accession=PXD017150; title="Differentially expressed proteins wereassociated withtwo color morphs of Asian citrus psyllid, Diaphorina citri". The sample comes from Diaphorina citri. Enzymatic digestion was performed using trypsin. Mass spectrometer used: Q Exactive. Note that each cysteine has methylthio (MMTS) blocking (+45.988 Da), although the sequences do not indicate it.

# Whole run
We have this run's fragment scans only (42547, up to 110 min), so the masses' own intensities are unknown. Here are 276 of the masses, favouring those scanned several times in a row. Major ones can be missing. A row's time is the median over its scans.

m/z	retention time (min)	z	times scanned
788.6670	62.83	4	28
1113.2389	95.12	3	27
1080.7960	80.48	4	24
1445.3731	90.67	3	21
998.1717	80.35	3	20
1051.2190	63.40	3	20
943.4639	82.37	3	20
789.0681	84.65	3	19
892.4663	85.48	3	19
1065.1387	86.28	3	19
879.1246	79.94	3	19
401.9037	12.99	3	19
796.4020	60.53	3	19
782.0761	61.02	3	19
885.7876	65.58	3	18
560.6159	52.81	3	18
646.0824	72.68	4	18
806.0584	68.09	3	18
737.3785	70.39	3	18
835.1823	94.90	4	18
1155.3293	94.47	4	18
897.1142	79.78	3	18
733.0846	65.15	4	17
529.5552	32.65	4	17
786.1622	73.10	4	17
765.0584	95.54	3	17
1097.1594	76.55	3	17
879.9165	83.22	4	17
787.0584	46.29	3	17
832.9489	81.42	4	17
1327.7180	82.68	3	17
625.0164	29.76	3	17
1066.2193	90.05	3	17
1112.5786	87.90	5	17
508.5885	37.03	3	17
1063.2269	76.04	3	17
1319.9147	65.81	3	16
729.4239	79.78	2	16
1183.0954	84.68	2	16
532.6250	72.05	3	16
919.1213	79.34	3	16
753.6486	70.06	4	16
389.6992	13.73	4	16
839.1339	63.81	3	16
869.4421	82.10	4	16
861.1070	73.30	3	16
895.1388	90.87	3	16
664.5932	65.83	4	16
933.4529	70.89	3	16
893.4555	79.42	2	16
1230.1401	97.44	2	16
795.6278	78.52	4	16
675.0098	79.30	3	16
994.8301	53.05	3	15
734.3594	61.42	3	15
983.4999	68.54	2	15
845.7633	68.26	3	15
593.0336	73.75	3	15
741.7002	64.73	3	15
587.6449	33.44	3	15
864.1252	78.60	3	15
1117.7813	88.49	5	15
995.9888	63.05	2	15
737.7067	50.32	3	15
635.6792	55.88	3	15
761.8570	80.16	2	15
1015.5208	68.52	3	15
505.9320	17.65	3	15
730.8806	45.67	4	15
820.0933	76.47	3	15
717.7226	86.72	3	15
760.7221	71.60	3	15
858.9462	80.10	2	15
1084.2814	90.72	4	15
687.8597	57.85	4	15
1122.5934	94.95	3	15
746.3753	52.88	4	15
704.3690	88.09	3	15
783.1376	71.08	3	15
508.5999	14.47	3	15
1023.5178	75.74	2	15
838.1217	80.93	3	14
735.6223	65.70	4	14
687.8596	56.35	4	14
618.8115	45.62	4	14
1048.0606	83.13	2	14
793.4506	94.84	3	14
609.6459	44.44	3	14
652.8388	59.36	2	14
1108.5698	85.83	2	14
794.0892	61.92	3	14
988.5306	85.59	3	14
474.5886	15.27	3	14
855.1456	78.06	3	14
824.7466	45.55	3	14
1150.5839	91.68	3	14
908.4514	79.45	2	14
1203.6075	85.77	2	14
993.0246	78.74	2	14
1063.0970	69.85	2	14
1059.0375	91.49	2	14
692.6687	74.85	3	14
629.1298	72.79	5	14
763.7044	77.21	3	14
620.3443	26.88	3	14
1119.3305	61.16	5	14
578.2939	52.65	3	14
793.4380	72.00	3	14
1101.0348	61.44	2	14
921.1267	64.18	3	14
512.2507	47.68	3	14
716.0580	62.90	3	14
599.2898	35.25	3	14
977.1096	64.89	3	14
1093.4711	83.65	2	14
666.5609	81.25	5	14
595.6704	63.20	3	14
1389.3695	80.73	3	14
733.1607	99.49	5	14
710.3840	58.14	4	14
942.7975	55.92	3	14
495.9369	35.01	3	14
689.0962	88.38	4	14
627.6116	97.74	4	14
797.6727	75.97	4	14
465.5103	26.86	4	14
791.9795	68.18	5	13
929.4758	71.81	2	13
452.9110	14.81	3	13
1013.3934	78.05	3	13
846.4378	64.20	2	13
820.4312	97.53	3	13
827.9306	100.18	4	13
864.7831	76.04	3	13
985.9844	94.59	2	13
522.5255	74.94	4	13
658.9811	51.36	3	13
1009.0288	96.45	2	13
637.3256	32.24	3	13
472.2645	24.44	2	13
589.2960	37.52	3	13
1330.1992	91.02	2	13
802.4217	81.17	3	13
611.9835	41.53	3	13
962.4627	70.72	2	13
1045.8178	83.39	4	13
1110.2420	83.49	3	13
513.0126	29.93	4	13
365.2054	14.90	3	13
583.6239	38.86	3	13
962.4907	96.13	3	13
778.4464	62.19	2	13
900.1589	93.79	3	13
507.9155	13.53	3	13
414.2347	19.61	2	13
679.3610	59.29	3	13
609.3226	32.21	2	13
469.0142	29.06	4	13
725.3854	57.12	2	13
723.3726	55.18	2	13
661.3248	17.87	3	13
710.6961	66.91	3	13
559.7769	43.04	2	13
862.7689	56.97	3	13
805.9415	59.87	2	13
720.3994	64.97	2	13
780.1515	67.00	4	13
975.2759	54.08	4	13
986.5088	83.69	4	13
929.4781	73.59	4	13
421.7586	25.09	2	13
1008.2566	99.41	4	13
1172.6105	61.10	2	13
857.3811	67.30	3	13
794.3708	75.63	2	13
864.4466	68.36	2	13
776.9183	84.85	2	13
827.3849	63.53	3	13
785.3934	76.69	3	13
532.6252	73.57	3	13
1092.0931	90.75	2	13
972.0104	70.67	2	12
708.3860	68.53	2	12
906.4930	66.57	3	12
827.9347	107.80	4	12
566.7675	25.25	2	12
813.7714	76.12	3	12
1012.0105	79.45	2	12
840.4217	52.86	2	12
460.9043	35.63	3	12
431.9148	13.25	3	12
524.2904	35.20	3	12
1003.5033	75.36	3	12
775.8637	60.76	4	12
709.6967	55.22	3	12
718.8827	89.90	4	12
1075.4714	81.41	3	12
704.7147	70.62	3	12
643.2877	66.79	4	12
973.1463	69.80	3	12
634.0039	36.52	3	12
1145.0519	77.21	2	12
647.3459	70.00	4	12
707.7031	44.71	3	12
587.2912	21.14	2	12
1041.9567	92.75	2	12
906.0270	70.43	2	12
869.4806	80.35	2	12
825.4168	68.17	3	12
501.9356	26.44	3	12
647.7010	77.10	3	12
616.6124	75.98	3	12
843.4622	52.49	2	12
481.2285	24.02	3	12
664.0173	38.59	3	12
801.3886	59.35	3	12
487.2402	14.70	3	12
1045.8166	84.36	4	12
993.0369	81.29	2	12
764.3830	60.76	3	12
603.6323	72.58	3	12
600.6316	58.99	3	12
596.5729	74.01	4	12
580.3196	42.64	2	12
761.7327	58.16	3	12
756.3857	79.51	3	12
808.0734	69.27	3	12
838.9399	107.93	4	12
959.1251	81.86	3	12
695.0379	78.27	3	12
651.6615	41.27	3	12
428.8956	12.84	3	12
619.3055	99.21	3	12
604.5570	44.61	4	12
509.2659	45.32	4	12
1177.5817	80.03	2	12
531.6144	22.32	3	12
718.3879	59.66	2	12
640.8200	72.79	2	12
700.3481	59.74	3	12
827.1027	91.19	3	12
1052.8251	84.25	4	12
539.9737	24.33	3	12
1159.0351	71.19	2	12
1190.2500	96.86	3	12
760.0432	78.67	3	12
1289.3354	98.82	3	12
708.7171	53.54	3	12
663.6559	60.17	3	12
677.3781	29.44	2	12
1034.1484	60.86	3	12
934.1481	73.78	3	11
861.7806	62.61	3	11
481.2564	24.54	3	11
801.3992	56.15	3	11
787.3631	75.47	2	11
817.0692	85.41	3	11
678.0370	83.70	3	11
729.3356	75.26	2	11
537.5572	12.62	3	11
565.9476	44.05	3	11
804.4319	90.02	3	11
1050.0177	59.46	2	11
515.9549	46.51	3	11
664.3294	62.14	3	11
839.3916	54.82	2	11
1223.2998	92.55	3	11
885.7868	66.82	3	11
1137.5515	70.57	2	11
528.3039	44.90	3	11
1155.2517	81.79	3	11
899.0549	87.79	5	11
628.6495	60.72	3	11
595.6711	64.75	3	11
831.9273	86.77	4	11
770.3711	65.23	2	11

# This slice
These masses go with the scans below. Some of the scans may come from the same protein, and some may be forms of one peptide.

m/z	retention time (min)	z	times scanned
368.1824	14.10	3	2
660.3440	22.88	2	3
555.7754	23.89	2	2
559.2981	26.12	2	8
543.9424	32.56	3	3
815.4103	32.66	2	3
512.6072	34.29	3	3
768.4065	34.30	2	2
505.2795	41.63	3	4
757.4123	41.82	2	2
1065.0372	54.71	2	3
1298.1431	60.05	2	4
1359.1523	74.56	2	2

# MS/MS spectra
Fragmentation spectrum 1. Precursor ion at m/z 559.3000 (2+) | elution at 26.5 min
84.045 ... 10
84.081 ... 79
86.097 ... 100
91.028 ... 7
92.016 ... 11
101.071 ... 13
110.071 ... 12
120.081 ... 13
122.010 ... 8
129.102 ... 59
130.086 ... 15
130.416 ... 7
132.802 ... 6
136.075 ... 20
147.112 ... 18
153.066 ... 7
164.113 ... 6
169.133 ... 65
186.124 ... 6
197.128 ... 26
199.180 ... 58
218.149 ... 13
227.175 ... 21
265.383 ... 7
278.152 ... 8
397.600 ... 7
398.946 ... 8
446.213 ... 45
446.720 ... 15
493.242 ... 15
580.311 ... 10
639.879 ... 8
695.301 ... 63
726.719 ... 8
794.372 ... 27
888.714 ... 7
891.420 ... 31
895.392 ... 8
Annotation: 147.112 = y1 +K; 278.152 = y2 +M; 493.242 = y4 +NT; 695.301 = y6 +SD; 794.372 = y7 +V; 891.420 = y8 +P; 446.213 = y8^2; 227.175 = b2 +LI; 129.102 = y1-H2O; 130.086 = y1-NH3; 199.180 = a2; 169.133 = PV-CO internal; 197.128 = PV internal; 84.081 = imm(K-NH3); 86.097 = imm(L/I)
Suggested sequence: LIPVSDNTMK (confident)
Protein: LOW QUALITY PROTEIN: titin (LOC103524768, A0A3Q0IN52)

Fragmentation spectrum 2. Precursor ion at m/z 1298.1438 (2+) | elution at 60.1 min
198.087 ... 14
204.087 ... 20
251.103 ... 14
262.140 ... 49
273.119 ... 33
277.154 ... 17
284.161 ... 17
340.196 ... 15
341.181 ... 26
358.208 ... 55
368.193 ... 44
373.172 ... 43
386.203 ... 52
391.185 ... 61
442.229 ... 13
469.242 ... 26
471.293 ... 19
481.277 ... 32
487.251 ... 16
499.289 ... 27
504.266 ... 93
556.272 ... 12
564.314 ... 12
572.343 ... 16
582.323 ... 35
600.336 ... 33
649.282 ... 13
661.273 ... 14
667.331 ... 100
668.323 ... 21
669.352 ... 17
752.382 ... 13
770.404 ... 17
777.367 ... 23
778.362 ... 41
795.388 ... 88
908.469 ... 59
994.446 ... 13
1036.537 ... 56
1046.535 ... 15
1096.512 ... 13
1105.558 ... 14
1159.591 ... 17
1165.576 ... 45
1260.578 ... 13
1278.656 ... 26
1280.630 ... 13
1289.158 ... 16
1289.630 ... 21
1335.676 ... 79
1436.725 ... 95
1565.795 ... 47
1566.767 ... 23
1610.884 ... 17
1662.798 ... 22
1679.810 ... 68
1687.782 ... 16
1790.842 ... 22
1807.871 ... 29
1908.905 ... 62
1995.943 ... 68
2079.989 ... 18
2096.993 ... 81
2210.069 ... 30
Annotation: 262.140 = y2 +DK; 391.185 = y3 +E; 504.266 = y4 +L; 667.331 = y5 +Y; 795.388 = y6 +Q; 908.469 = y7 +I; 1036.537 = y8 +Q; 1165.576 = y9 +E; 1278.656 = y10 +L; 1335.676 = y11 +G; 1436.725 = y12 +T; 1679.810 = y14 +NE; 1807.871 = y15 +Q; 1908.905 = y16 +T; 1995.943 = y17 +S; 2096.993 = y18 +T; 2210.069 = y19 +L; 1105.558 = y19^2; 273.119 = b4; 386.203 = b5 +I; 499.289 = b6 +L; 600.336 = b7 +T; 373.172 = y3-H2O; 777.367 = y6-H2O; 778.362 = y6-NH3; 1662.798 = y14-NH3; 1790.842 = y15-NH3; 2079.989 = y18-NH3; 198.087 = b3-H2O; 368.193 = b5-H2O; 481.277 = b6-H2O; 582.323 = b7-H2O; 669.352 = b8-H2O; 770.404 = b9-H2O; 358.208 = a5; 471.293 = a6; 572.343 = a7; 1289.630 = precursor-NH3^2; 277.154 = YL internal
Suggested sequence: GSAGILTSTQNETGLEQIQYLEDK (confident)
Protein: LOW QUALITY PROTEIN: titin (LOC103524768, A0A3Q0IN52)

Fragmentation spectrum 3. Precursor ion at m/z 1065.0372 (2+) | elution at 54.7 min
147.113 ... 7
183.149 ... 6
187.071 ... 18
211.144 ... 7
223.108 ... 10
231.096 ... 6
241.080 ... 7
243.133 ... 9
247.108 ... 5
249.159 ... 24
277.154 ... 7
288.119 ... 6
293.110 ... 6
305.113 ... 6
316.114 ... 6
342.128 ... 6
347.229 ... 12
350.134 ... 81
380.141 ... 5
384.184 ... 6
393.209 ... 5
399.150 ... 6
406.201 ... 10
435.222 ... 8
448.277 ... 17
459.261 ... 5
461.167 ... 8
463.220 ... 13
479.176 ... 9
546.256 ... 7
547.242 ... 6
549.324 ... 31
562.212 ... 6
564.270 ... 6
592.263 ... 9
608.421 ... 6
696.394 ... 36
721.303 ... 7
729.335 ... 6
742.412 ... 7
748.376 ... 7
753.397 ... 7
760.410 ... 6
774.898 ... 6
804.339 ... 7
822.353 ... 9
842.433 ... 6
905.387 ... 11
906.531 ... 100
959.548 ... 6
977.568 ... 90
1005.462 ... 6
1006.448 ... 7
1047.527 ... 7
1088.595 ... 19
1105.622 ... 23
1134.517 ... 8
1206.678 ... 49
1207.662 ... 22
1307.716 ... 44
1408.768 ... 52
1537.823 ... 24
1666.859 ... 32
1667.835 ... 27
Annotation: 147.113 = y1 +K; 347.229 = y3 +SL; 448.277 = y4 +T; 549.324 = y5 +T; 696.394 = y6 +F; 906.531 = y8 +PI; 977.568 = y9 +A; 1105.622 = y10 +Q; 1206.678 = y11 +T; 1307.716 = y12 +T; 1408.768 = y13 +T; 1537.823 = y14 +E; 1666.859 = y15 +E; 187.071 = b2 +GE; 350.134 = b3 +Y; 463.220 = b4 +I; 592.263 = b5 +E; 721.303 = b6 +E; 822.353 = b7 +T; 1088.595 = y10-NH3; 760.410 = y14-H2O^2; 804.339 = b7-H2O; 905.387 = b8-H2O; 435.222 = a4; 564.270 = a5; 183.149 = PI-CO internal; 211.144 = PI internal; 231.096 = ET internal; 243.133 = IE internal; 249.159 = YI-CO internal; 277.154 = YI internal; 406.201 = EYI internal; 459.261 = PIFT internal
Suggested sequence: GEYIEETTTQAPIFTTSLK (confident)
Protein: LOW QUALITY PROTEIN: titin (LOC103524768, A0A3Q0IN52)

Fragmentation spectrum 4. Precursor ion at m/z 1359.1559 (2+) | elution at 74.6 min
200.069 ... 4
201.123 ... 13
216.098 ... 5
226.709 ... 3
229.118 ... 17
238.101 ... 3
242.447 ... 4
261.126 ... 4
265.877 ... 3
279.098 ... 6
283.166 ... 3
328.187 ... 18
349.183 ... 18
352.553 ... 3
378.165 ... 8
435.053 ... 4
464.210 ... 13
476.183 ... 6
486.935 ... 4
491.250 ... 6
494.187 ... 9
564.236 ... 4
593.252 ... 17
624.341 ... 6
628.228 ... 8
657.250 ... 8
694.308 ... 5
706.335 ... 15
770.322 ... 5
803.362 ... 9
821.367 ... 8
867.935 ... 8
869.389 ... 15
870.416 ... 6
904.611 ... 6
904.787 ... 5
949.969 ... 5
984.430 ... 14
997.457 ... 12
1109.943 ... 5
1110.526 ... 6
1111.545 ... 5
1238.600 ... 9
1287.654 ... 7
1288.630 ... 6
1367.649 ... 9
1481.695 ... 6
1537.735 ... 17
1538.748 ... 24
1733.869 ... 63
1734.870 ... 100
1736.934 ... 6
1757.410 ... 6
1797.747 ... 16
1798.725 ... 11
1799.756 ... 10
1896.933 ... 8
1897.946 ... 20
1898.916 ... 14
Annotation: 349.183 = y3 +SSR; 464.210 = y4 +D; 593.252 = y5 +E; 706.335 = y6 +L; 997.457 = y8 +QY; 1238.600 = y10 +QI; 1367.649 = y11 +E; 1537.735 = y13 +GL; 1733.869 = y15 +PV; 1896.933 = y16 +Y; 229.118 = b2 +DI; 328.187 = b3 +V; 491.250 = b4 +Y; 821.367 = b7 +DSQ; 984.430 = b8 +Y; 803.362 = b7-H2O; 201.123 = a2; 216.098 = SQ internal; 261.126 = YP internal; 279.098 = YD internal; 378.165 = VYD internal; 494.187 = YDSQ internal; 1538.748 = y13 M+1; 1734.870 = y15 M+1
Suggested sequence: DIVYDSQYPVGLEQIQYLEDSSR (confident)
Protein: LOW QUALITY PROTEIN: titin (LOC103524768, A0A3Q0IN52)

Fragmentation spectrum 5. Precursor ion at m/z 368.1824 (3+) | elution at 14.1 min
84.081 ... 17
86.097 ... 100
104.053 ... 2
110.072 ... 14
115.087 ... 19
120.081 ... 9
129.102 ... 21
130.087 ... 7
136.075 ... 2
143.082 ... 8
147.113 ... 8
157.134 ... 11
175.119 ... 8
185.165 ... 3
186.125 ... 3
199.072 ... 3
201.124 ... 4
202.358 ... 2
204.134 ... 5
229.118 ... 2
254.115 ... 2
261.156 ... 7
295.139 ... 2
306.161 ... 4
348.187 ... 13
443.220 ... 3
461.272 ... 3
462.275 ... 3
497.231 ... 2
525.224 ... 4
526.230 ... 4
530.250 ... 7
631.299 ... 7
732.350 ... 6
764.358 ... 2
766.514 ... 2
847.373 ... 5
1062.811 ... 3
Annotation: 175.119 = y1 +R; 443.220 = y3 +MH; 530.250 = y4 +S; 631.299 = y5 +T; 732.350 = y6 +T; 847.373 = y7 +D; 143.082 = b2 +AA; 115.087 = a2; 201.124 = ID-CO internal; 229.118 = ID internal; 86.097 = imm(L/I); 104.053 = imm(M); 110.072 = imm(H)
Suggested sequence: AAIDTTSMHR (confident)
Protein: LOW QUALITY PROTEIN: titin (LOC103524768, A0A3Q0IN52)
Likely interfering peptide: MGHAGAIISGGK, charge 3, m/z 366.86; its peaks: 147.113 = y1; 204.134 = y2; 261.156 = y3; 348.187 = y4; 461.272 = y5; 525.224 = b6

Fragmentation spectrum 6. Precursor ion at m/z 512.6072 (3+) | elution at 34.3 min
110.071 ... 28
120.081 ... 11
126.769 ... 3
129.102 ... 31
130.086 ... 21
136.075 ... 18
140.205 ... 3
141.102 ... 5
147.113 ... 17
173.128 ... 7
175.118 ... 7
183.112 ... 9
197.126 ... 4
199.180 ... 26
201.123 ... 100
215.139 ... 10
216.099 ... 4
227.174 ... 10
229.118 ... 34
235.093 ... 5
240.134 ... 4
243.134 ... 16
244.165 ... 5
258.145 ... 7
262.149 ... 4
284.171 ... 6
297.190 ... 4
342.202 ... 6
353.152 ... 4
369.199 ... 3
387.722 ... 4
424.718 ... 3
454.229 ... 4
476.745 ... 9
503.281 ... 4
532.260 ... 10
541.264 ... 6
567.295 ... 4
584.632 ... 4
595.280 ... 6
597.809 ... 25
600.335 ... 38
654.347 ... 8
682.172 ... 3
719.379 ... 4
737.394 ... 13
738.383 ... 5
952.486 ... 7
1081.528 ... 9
Annotation: 147.113 = y1 +K; 503.281 = y5; 600.335 = y6 +P; 737.394 = y7 +H; 369.199 = y7^2; 952.486 = y9 +SQ; 476.745 = y9^2; 1081.528 = y10 +E; 541.264 = y10^2; 597.809 = y11^2 +L; 654.347 = y12^2 +I; 229.118 = b2 +DL; 342.202 = b3 +I; 129.102 = y1-H2O; 130.086 = y1-NH3; 258.145 = y2-H2O; 719.379 = y7-H2O; 424.718 = y8-NH3^2; 532.260 = y10-H2O^2; 201.123 = a2; 199.180 = LI-CO internal; 215.139 = LE-CO internal; 216.099 = SQ internal; 227.174 = LI internal; 243.134 = LE internal; 454.229 = PGGLE internal; 110.071 = imm(H)
Suggested sequence: DLILESQHPGGLEK (confident)
Protein: LOW QUALITY PROTEIN: titin (LOC103524768, A0A3Q0IN52)

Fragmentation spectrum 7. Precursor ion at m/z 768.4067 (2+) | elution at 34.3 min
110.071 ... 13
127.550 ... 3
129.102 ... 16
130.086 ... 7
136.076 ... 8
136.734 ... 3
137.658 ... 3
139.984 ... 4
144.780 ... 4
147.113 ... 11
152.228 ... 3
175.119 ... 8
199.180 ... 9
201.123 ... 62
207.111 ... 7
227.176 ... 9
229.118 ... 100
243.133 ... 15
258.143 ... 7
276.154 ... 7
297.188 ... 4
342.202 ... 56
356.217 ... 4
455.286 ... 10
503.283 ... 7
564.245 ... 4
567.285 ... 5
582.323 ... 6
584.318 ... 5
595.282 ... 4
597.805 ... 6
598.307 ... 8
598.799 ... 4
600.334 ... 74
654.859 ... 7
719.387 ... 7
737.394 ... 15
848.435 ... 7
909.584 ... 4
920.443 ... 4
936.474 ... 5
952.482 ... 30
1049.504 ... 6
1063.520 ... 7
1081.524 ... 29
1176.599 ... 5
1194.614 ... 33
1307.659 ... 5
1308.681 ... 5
The same neutral mass as scan 6, at another charge and at about the same time. The peaks in common include that scan's b3, y1, y5, y6, y7, y9, y10 and y11^2.
Annotation: 147.113 = y1 +K; 276.154 = y2 +E; 503.283 = y5 +GGL; 600.334 = y6 +P; 737.394 = y7 +H; 952.482 = y9 +SQ; 1081.524 = y10 +E; 1194.614 = y11 +L; 597.805 = y11^2; 229.118 = b2 +DL; 342.202 = b3 +I; 455.286 = b4 +L; 936.474 = b8; 129.102 = y1-H2O; 130.086 = y1-NH3; 258.143 = y2-H2O; 582.323 = y6-H2O; 719.387 = y7-H2O; 848.435 = y8-NH3; 1063.520 = y10-H2O; 1176.599 = y11-H2O; 201.123 = a2; 199.180 = LI-CO internal; 227.176 = LI internal; 243.133 = LE internal; 356.217 = ILE internal; 110.071 = imm(H); 598.307 = y11^2 M+1
Suggested sequence: DLILESQHPGGLEK (confident)
Protein: LOW QUALITY PROTEIN: titin (LOC103524768, A0A3Q0IN52)

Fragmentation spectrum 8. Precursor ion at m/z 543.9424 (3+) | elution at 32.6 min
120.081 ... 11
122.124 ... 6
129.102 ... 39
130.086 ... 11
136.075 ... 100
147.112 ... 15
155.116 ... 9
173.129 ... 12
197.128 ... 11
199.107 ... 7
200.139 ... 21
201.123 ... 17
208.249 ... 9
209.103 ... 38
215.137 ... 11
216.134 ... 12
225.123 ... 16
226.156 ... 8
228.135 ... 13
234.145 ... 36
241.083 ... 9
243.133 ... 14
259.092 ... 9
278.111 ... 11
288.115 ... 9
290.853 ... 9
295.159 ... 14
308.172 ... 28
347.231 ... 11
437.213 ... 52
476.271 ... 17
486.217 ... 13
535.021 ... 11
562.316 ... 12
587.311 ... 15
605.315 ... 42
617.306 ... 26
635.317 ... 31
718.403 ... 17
Annotation: 147.112 = y1 +K; 234.145 = y2 +S; 347.231 = y3 +I; 476.271 = y4 +E; 605.315 = y5 +E; 718.403 = y6 +I; 209.103 = b2 +AH; 308.172 = b3 +V; 437.213 = b4 +E; 635.317 = b6 +PT; 129.102 = y1-H2O; 130.086 = y1-NH3; 216.134 = y2-H2O; 587.311 = y5-H2O; 617.306 = b6-H2O; 173.129 = IS-CO internal; 199.107 = PT internal; 200.139 = NI-CO internal; 201.123 = IS internal; 225.123 = IE-H2O internal; 228.135 = NI internal; 241.083 = EE-H2O internal; 243.133 = IE internal; 259.092 = EE internal; 486.217 = NIEE internal; 136.075 = imm(Y)
Suggested sequence: AHVEPTYNIEEISK (confident)
Protein: LOW QUALITY PROTEIN: titin (LOC103524768, A0A3Q0IN52)

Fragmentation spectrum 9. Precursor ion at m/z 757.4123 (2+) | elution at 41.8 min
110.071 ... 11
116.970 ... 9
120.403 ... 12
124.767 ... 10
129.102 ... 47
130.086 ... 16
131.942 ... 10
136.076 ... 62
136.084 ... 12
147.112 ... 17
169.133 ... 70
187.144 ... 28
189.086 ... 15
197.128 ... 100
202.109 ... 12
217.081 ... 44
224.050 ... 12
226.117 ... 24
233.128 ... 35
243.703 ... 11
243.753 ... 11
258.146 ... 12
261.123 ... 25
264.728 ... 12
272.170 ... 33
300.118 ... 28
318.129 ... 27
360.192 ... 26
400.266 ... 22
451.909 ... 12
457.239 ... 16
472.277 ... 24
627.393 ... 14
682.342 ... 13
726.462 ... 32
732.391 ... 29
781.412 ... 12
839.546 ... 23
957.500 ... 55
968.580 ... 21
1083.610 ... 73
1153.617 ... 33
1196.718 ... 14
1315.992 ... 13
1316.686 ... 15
Annotation: 272.170 = y2 +PR; 400.266 = y3 +K; 627.393 = y5 +NI; 726.462 = y6 +V; 839.546 = y7 +I; 968.580 = y8 +E; 1083.610 = y9 +D; 217.081 = b2 +SE; 318.129 = b3 +T; 300.118 = b3-H2O; 189.086 = a2
Suggested sequence: SETIDEIVNIKPR (confident)
Protein: LOW QUALITY PROTEIN: titin (LOC103524768, A0A3Q0IN52)

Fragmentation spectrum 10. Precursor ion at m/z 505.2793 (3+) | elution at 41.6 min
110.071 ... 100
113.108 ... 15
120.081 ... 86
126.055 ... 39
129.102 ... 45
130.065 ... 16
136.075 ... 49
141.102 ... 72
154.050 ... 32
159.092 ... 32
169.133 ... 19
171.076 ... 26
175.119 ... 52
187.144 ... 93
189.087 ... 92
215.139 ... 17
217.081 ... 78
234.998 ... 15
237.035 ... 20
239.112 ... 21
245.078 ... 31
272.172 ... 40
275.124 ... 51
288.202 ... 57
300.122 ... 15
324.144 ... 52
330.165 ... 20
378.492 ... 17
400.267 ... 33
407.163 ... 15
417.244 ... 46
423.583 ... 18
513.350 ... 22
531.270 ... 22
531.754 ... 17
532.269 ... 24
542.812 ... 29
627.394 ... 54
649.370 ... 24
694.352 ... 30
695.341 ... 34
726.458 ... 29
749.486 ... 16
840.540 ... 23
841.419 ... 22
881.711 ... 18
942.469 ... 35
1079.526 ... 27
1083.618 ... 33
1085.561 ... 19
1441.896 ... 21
Same neutral mass as scan 9, at another charge and at about the same time. Shared peaks include that scan's b2, y2, y3, y5, y6 and y9.
Annotation: 175.119 = y1 +R; 272.172 = y2 +P; 400.267 = y3 +K; 513.350 = y4 +I; 627.394 = y5 +N; 726.458 = y6 +V; 1083.618 = y9 +DEI; 649.370 = y11^2 +TI; 217.081 = b2 +SE; 300.122 = b3-H2O; 189.087 = a2; 330.165 = TID internal
Suggested sequence: SETIDEIVNIKPR (confident)
Protein: LOW QUALITY PROTEIN: titin (LOC103524768, A0A3Q0IN52)

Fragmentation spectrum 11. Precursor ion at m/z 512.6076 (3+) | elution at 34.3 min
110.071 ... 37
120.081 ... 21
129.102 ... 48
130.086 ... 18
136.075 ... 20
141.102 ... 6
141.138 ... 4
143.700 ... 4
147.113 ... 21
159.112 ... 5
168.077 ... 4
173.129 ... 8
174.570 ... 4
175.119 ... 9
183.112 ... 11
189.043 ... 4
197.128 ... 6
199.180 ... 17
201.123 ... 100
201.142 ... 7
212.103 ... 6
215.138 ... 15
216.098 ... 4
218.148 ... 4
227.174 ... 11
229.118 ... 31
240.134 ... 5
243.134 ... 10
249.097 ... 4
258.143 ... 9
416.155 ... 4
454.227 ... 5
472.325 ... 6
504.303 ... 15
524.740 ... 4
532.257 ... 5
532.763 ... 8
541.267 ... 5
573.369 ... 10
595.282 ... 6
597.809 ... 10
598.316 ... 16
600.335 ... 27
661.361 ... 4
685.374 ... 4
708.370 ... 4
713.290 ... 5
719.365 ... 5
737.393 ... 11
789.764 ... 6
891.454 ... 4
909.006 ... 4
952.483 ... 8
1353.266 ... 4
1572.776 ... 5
Same precursor as scan 6 and at about the same time. Recurring here: that scan's b2, y1, y6, y7, y9, y10^2 and y11^2.
Annotation: 147.113 = y1 +K; 600.335 = y6; 737.393 = y7 +H; 952.483 = y9 +SQ; 541.267 = y10^2 +E; 597.809 = y11^2 +L; 229.118 = b2 +DL; 129.102 = y1-H2O; 130.086 = y1-NH3; 258.143 = y2-H2O; 532.257 = y10-H2O^2; 201.123 = a2; 199.180 = LI-CO internal; 212.103 = PGG internal; 215.138 = LE-CO internal; 216.098 = SQ internal; 227.174 = LI internal; 243.134 = LE internal; 454.227 = PGGLE internal; 110.071 = imm(H)
Suggested sequence: DLILESQHPGGLEK (confident)
Protein: LOW QUALITY PROTEIN: titin (LOC103524768, A0A3Q0IN52)

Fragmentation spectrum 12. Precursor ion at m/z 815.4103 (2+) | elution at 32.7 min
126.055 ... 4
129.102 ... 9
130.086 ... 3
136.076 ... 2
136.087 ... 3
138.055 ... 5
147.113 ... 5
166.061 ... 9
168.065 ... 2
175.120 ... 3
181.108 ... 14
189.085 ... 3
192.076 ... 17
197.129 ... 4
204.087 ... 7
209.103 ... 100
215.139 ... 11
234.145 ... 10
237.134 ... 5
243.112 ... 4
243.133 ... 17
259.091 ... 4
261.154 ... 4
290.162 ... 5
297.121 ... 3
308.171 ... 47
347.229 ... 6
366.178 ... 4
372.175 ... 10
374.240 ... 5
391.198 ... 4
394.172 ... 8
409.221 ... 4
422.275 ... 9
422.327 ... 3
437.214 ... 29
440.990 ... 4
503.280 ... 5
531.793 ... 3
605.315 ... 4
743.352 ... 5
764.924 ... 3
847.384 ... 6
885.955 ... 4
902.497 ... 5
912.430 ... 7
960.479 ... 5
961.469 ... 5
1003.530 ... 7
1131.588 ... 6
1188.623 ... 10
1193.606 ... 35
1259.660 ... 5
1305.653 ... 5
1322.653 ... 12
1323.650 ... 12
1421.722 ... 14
The same neutral mass as scan 8, at another charge and at about the same time. Shared peaks include that scan's b2, b3, b4, y1, y2, y3 and y5.
Annotation: 147.113 = y1 +K; 234.145 = y2 +S; 347.229 = y3 +I; 605.315 = y5 +EE; 1193.606 = y10; 1322.653 = y11 +E; 1421.722 = y12 +V; 209.103 = b2 +AH; 308.171 = b3 +V; 437.214 = b4 +E; 912.430 = b8; 129.102 = y1-H2O; 130.086 = y1-NH3; 290.162 = b3-H2O; 181.108 = a2; 409.221 = a4; 237.134 = HV internal; 259.091 = EE internal; 366.178 = HVE internal; 391.198 = YNI internal; 136.076 = imm(Y); 1323.650 = y11 M+1
Suggested sequence: AHVEPTYNIEEISK (confident)
Protein: LOW QUALITY PROTEIN: titin (LOC103524768, A0A3Q0IN52)
Likely interfering peptide: LEEAGGATSAQIELNK, charge 2, m/z 815.92; its peaks: 243.133 = b2; 261.154 = y2; 372.175 = b3; 374.240 = y3; 503.280 = y4; 902.497 = y8; 1188.623 = y12; 1259.660 = y13

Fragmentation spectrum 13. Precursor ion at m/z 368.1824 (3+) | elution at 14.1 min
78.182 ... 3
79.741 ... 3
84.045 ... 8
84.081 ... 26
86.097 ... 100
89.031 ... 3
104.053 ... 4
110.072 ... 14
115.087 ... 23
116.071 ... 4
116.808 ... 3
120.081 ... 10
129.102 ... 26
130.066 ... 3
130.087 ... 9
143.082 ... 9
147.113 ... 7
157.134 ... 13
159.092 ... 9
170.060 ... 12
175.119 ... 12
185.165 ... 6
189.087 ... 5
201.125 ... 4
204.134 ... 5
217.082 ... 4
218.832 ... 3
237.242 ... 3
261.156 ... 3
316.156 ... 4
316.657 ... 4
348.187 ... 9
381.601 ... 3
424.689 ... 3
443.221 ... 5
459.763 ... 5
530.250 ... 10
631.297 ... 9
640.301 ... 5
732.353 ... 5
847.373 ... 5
Same precursor as scan 5 and at about the same time. Shared peaks include that scan's b2, y1, y3, y4, y5, y6 and y7.
Annotation: 175.119 = y1 +R; 443.221 = y3 +MH; 530.250 = y4 +S; 631.297 = y5 +T; 316.156 = y5^2; 732.353 = y6 +T; 847.373 = y7 +D; 143.082 = b2 +AA; 115.087 = a2; 189.087 = TS internal; 217.082 = DT internal; 86.097 = imm(L/I); 104.053 = imm(M); 110.072 = imm(H)
Suggested sequence: AAIDTTSMHR (confident)
Protein: LOW QUALITY PROTEIN: titin (LOC103524768, A0A3Q0IN52)

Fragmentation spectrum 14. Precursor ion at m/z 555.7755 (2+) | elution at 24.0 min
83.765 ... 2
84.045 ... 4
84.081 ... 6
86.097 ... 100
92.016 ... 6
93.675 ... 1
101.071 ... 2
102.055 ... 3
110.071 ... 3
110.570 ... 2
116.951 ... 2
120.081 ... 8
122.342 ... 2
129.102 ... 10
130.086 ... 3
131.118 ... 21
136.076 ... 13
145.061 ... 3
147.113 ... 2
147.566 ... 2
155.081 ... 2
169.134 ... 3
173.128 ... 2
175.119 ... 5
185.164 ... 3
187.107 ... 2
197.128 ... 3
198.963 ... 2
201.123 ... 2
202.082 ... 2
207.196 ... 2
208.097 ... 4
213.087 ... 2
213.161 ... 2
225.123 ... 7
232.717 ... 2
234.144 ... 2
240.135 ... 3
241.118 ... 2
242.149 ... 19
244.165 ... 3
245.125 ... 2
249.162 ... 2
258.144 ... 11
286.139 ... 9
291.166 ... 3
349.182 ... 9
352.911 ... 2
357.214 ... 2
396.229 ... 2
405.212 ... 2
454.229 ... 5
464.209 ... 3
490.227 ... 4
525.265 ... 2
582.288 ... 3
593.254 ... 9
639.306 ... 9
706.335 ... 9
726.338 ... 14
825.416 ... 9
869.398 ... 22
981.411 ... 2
Annotation: 175.119 = y1 +R; 349.182 = y3 +SS; 464.209 = y4 +D; 593.254 = y5 +E; 706.335 = y6 +L; 869.398 = y7 +Y; 242.149 = b2 +LQ; 405.212 = b3 +Y; 245.125 = y2-NH3; 490.227 = y8-H2O^2; 225.123 = b2-NH3; 84.045 = imm(E-H2O); 86.097 = imm(L/I); 101.071 = imm(Q); 102.055 = imm(E); 136.076 = imm(Y)
Suggested sequence: LQYLEDSSR (possible); else IQYLEDSSR (possible)
Protein: LOW QUALITY PROTEIN: titin (LOC103524768, A0A3Q0IN52)

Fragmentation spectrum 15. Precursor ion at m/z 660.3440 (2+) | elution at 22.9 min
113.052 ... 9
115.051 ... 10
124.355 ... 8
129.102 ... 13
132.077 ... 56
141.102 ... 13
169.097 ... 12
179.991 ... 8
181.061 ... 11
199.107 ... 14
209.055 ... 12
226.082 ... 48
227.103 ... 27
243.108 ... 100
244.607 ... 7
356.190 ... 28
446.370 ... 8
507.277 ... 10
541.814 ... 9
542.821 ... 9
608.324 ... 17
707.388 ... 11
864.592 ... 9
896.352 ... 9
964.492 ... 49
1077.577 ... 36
Annotation: 507.277 = y5; 608.324 = y6 +T; 707.388 = y7 +V; 964.492 = y10 +GEA; 1077.577 = y11 +L; 243.108 = b2 +NQ; 356.190 = b3 +L; 129.102 = y1-H2O; 226.082 = b2-NH3
Suggested sequence: NQLGEAVTSSSVK (probable)
Protein: LOW QUALITY PROTEIN: titin (LOC103524768, A0A3Q0IN52)

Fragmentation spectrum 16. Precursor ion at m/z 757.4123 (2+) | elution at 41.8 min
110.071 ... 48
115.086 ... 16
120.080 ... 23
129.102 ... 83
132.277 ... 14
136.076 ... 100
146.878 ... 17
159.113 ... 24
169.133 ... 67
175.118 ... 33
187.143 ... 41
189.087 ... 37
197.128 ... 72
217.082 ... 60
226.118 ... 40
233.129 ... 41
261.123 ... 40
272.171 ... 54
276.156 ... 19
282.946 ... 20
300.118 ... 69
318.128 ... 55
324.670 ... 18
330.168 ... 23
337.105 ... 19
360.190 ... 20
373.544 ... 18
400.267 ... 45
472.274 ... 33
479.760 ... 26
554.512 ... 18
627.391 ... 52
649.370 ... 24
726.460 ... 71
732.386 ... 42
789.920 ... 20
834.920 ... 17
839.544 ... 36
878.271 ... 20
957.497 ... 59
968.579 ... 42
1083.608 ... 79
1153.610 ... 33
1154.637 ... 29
Same precursor as scan 9 and at about the same time. Recurring here: that scan's b3, y2, y3, y5, y6, y7, y8 and y9.
Annotation: 175.118 = y1 +R; 272.171 = y2 +P; 400.267 = y3 +K; 627.391 = y5 +NI; 726.460 = y6 +V; 839.544 = y7 +I; 968.579 = y8 +E; 1083.608 = y9 +D; 649.370 = y11^2 +TI; 217.082 = b2 +SE; 318.128 = b3 +T; 300.118 = b3-H2O; 189.087 = a2
Suggested sequence: SETIDEIVNIKPR (confident)
Protein: LOW QUALITY PROTEIN: titin (LOC103524768, A0A3Q0IN52)

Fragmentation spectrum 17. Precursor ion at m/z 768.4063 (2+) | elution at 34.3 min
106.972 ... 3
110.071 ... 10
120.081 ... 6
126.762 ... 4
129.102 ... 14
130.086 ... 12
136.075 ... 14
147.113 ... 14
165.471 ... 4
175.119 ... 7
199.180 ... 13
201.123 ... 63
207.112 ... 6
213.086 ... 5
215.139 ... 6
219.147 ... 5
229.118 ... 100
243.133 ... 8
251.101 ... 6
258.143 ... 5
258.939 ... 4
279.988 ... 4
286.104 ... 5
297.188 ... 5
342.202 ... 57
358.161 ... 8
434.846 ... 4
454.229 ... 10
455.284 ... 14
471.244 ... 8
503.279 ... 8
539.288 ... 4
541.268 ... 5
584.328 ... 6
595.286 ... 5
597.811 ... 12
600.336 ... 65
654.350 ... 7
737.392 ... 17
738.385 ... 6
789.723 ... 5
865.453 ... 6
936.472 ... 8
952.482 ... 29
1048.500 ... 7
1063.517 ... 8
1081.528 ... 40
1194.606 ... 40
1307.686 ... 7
Same precursor as scan 7 and at about the same time. The peaks in common include scan 7's y1, y5, y6, y7, y9, y10, y11 and y11^2.
Annotation: 147.113 = y1 +K; 503.279 = y5; 600.336 = y6 +P; 737.392 = y7 +H; 865.453 = y8 +Q; 952.482 = y9 +S; 1081.528 = y10 +E; 541.268 = y10^2; 1194.606 = y11 +L; 597.811 = y11^2; 1307.686 = y12 +I; 654.350 = y12^2; 229.118 = b2 +DL; 342.202 = b3 +I; 455.284 = b4 +L; 584.328 = b5 +E; 936.472 = b8 +SQH; 129.102 = y1-H2O; 130.086 = y1-NH3; 258.143 = y2-H2O; 1063.517 = y10-H2O; 201.123 = a2; 215.139 = LE-CO internal; 243.133 = LE internal; 454.229 = PGGLE internal; 110.071 = imm(H)
Suggested sequence: DLILESQHPGGLEK (confident)
Protein: LOW QUALITY PROTEIN: titin (LOC103524768, A0A3Q0IN52)

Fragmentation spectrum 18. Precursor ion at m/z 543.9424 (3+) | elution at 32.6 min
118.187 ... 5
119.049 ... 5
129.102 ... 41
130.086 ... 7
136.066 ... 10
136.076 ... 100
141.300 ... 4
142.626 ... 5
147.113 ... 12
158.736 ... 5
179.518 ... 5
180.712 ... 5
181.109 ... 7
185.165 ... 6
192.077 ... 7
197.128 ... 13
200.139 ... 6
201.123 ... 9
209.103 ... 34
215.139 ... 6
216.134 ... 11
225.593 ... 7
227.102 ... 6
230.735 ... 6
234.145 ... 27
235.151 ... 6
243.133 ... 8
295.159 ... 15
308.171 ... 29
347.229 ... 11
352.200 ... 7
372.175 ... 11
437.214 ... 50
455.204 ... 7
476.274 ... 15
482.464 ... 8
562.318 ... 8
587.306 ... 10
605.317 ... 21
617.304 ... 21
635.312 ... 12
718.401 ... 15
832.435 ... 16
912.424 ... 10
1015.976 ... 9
The same precursor as scan 8 and at about the same time. The peaks in common include that scan's b4, b6, y1, y2, y3, y4, y5 and y6.
Annotation: 147.113 = y1 +K; 234.145 = y2 +S; 347.229 = y3 +I; 476.274 = y4 +E; 605.317 = y5 +E; 718.401 = y6 +I; 832.435 = y7 +N; 209.103 = b2 +AH; 308.171 = b3 +V; 437.214 = b4 +E; 635.312 = b6 +PT; 912.424 = b8 +YN; 129.102 = y1-H2O; 130.086 = y1-NH3; 216.134 = y2-H2O; 587.306 = y5-H2O; 617.304 = b6-H2O; 181.109 = a2; 201.123 = IS internal; 215.139 = IE-CO internal; 227.102 = EP internal; 243.133 = IE internal; 372.175 = IEE internal; 136.076 = imm(Y)
Suggested sequence: AHVEPTYNIEEISK (confident)
Protein: LOW QUALITY PROTEIN: titin (LOC103524768, A0A3Q0IN52)

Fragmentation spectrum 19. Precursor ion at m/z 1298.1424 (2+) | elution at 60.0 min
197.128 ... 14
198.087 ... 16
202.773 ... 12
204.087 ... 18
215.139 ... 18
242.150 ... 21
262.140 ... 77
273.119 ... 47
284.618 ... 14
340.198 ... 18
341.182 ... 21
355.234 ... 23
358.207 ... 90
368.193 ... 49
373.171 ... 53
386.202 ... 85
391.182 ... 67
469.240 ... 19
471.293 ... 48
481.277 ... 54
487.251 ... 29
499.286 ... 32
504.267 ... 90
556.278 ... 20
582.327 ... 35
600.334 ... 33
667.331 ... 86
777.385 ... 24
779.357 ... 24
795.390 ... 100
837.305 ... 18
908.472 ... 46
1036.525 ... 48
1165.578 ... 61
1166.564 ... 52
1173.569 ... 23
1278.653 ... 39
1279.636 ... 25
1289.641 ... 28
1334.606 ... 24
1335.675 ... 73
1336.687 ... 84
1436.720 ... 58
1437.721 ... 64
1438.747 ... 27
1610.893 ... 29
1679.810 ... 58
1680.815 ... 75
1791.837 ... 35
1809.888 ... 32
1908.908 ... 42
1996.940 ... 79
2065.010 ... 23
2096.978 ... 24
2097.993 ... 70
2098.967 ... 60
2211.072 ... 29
Same precursor as scan 2 and at about the same time. Shared peaks include scan 2's y8, y9, y10, y11, y12, y14, y16 and y18.
Annotation: 262.140 = y2 +DK; 391.182 = y3 +E; 504.267 = y4 +L; 667.331 = y5 +Y; 795.390 = y6 +Q; 908.472 = y7 +I; 1036.525 = y8 +Q; 1165.578 = y9 +E; 1278.653 = y10 +L; 1335.675 = y11 +G; 1436.720 = y12 +T; 1679.810 = y14 +NE; 1908.908 = y16 +TQ; 2096.978 = y18 +TS; 273.119 = b4; 386.202 = b5 +I; 499.286 = b6 +L; 600.334 = b7 +T; 373.171 = y3-H2O; 777.385 = y6-H2O; 198.087 = b3-H2O; 368.193 = b5-H2O; 481.277 = b6-H2O; 582.327 = b7-H2O; 358.207 = a5; 471.293 = a6; 1289.641 = precursor-NH3^2; 197.128 = LT-H2O internal; 215.139 = LT internal; 242.150 = QI internal; 355.234 = AGIL internal; 1336.687 = y11 M+1; 1437.721 = y12 M+1; 1680.815 = y14 M+1
Suggested sequence: GSAGILTSTQNETGLEQIQYLEDK (confident)
Protein: LOW QUALITY PROTEIN: titin (LOC103524768, A0A3Q0IN52)

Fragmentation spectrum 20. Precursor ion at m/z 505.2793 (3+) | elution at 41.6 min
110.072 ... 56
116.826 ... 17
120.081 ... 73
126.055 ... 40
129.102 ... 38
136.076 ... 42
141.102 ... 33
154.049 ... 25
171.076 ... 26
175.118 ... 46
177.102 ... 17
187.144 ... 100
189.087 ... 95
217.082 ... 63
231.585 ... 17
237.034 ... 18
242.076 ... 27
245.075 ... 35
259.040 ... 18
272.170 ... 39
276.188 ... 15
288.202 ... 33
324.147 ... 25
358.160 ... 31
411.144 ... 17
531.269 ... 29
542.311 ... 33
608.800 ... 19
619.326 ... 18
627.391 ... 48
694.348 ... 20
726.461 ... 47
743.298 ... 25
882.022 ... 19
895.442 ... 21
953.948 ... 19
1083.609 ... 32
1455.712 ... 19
Same precursor as scan 10 and at about the same time. Shared peaks include that scan's b2, y1, y2, y5, y6 and y9.
Annotation: 175.118 = y1 +R; 272.170 = y2 +P; 627.391 = y5 +NIK; 726.461 = y6 +V; 1083.609 = y9 +DEI; 542.311 = y9^2; 217.082 = b2 +SE; 189.087 = a2; 358.160 = IDE internal
Suggested sequence: SETIDEIVNIKPR (confident)
Protein: LOW QUALITY PROTEIN: titin (LOC103524768, A0A3Q0IN52)

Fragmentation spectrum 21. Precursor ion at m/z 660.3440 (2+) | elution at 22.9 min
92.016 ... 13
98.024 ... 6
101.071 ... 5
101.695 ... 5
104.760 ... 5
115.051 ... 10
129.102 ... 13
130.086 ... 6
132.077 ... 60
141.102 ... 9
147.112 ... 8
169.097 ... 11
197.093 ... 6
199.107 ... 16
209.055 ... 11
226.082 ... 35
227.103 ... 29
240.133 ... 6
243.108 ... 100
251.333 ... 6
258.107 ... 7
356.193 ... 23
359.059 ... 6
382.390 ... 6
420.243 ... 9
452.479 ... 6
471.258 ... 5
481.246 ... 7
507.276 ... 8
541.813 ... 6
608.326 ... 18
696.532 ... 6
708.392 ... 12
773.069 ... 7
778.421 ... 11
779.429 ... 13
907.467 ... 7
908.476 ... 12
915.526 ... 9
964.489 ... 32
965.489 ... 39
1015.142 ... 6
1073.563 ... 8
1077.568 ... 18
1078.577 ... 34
The same precursor as scan 15 and at about the same time. Shared peaks include that scan's b2, b3, y5, y6, y10 and y11.
Annotation: 147.112 = y1 +K; 420.243 = y4 +SSV; 507.276 = y5 +S; 608.326 = y6 +T; 778.421 = y8 +AV; 907.467 = y9 +E; 964.489 = y10 +G; 1077.568 = y11 +L; 243.108 = b2 +NQ; 356.193 = b3 +L; 129.102 = y1-H2O; 130.086 = y1-NH3; 226.082 = b2-NH3; 258.107 = GEA internal; 101.071 = imm(Q); 965.489 = y10 M+1
Suggested sequence: NQLGEAVTSSSVK (confident)
Protein: LOW QUALITY PROTEIN: titin (LOC103524768, A0A3Q0IN52)

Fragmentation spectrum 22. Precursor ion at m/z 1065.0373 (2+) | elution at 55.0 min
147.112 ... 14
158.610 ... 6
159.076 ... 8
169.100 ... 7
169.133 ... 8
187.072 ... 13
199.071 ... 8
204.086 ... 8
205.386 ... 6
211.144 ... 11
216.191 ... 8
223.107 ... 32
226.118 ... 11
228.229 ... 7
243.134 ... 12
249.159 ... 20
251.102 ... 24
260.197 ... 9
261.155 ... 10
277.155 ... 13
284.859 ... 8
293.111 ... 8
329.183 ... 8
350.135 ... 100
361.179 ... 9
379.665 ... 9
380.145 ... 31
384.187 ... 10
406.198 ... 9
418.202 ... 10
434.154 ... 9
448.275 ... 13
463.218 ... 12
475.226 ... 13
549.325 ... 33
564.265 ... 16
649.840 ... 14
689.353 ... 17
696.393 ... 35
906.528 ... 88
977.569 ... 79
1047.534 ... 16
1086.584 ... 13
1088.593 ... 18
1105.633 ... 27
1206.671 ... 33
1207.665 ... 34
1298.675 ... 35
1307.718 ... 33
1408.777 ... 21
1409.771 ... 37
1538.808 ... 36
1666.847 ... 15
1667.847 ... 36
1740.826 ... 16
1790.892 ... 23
The same precursor as scan 3 and at about the same time. Shared peaks include scan 3's y6, y8, y9, y10, y11, y12, y13 and y15.
Annotation: 147.112 = y1 +K; 260.197 = y2 +L; 448.275 = y4 +TS; 549.325 = y5 +T; 696.393 = y6 +F; 906.528 = y8 +PI; 977.569 = y9 +A; 1105.633 = y10 +Q; 1206.671 = y11 +T; 1307.718 = y12 +T; 1408.777 = y13 +T; 1666.847 = y15 +EE; 187.072 = b2 +GE; 350.135 = b3 +Y; 463.218 = b4 +I; 1088.593 = y10-NH3; 159.076 = a2; 211.144 = PI internal; 243.134 = IE internal; 249.159 = YI-CO internal; 277.155 = YI internal; 293.111 = EY internal; 406.198 = EYI internal; 1207.665 = y11 M+1
Suggested sequence: GEYIEETTTQAPIFTTSLK (confident)
Protein: LOW QUALITY PROTEIN: titin (LOC103524768, A0A3Q0IN52)

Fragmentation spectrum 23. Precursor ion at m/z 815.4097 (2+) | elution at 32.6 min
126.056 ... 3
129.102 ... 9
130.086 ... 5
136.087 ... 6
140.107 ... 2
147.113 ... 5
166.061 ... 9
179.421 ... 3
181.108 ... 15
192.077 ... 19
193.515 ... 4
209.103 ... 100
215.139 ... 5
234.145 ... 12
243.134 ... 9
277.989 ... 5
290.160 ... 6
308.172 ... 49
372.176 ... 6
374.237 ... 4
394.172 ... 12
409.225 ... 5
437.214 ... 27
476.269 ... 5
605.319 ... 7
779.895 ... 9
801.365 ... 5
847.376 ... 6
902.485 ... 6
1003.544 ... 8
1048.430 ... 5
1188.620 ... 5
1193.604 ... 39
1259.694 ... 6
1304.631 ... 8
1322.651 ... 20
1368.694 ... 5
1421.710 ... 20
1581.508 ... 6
Same neutral mass as scan 8, at another charge and at about the same time. The peaks in common include that scan's b2, b3, b4, y1, y2, y4 and y5.
Annotation: 147.113 = y1 +K; 234.145 = y2 +S; 476.269 = y4 +EI; 605.319 = y5 +E; 1193.604 = y10; 1322.651 = y11 +E; 1421.710 = y12 +V; 779.895 = y13^2 +H; 209.103 = b2 +AH; 308.172 = b3 +V; 437.214 = b4 +E; 129.102 = y1-H2O; 130.086 = y1-NH3; 1304.631 = y11-H2O; 290.160 = b3-H2O; 181.108 = a2
Suggested sequence: AHVEPTYNIEEISK (confident)
Protein: LOW QUALITY PROTEIN: titin (LOC103524768, A0A3Q0IN52)
Likely interfering peptide: LEEAGGATSAQIELNK, charge 2, m/z 815.92; its peaks: 243.134 = b2; 372.176 = b3; 374.237 = y3; 1003.544 = y9; 1188.620 = y12

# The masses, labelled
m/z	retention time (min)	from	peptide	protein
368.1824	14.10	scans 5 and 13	AAIDTTSMHR	LOW QUALITY PROTEIN: titin (A0A3Q0IN52)
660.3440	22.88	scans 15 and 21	NQLGEAVTSSSVK	LOW QUALITY PROTEIN: titin (A0A3Q0IN52)
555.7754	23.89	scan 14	LQYLEDSSR (I or L uncertain)	LOW QUALITY PROTEIN: titin (A0A3Q0IN52)
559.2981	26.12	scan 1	LIPVSDNTMK	LOW QUALITY PROTEIN: titin (A0A3Q0IN52)
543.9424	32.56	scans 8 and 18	AHVEPTYNIEEISK	LOW QUALITY PROTEIN: titin (A0A3Q0IN52)
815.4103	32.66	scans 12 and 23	AHVEPTYNIEEISK	LOW QUALITY PROTEIN: titin (A0A3Q0IN52)
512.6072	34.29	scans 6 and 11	DLILESQHPGGLEK	LOW QUALITY PROTEIN: titin (A0A3Q0IN52)
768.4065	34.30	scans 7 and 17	DLILESQHPGGLEK	LOW QUALITY PROTEIN: titin (A0A3Q0IN52)
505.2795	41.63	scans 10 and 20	SETIDEIVNIKPR	LOW QUALITY PROTEIN: titin (A0A3Q0IN52)
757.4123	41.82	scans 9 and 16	SETIDEIVNIKPR	LOW QUALITY PROTEIN: titin (A0A3Q0IN52)
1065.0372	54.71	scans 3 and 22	GEYIEETTTQAPIFTTSLK	LOW QUALITY PROTEIN: titin (A0A3Q0IN52)
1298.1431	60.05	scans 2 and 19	GSAGILTSTQNETGLEQIQYLEDK	LOW QUALITY PROTEIN: titin (A0A3Q0IN52)
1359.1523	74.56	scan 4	DIVYDSQYPVGLEQIQYLEDSSR	LOW QUALITY PROTEIN: titin (A0A3Q0IN52)

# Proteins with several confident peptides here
- Scans 1, 2, 3, 4, 5, 6, 7, 8, 9, 10, 11, 12, 13, 14, 15, 16, 17, 18, 19, 20, 21, 22 and 23: 10 peptides of LOW QUALITY PROTEIN: titin (LOC103524768, A0A3Q0IN52). These scans cover residues 1000-1022, 1133-1142, 1155-1168, 1388-1400, 1406-1419, 1432-1444, 1537-1560, 1566-1584 and 1600-1609 of its 4619 residues.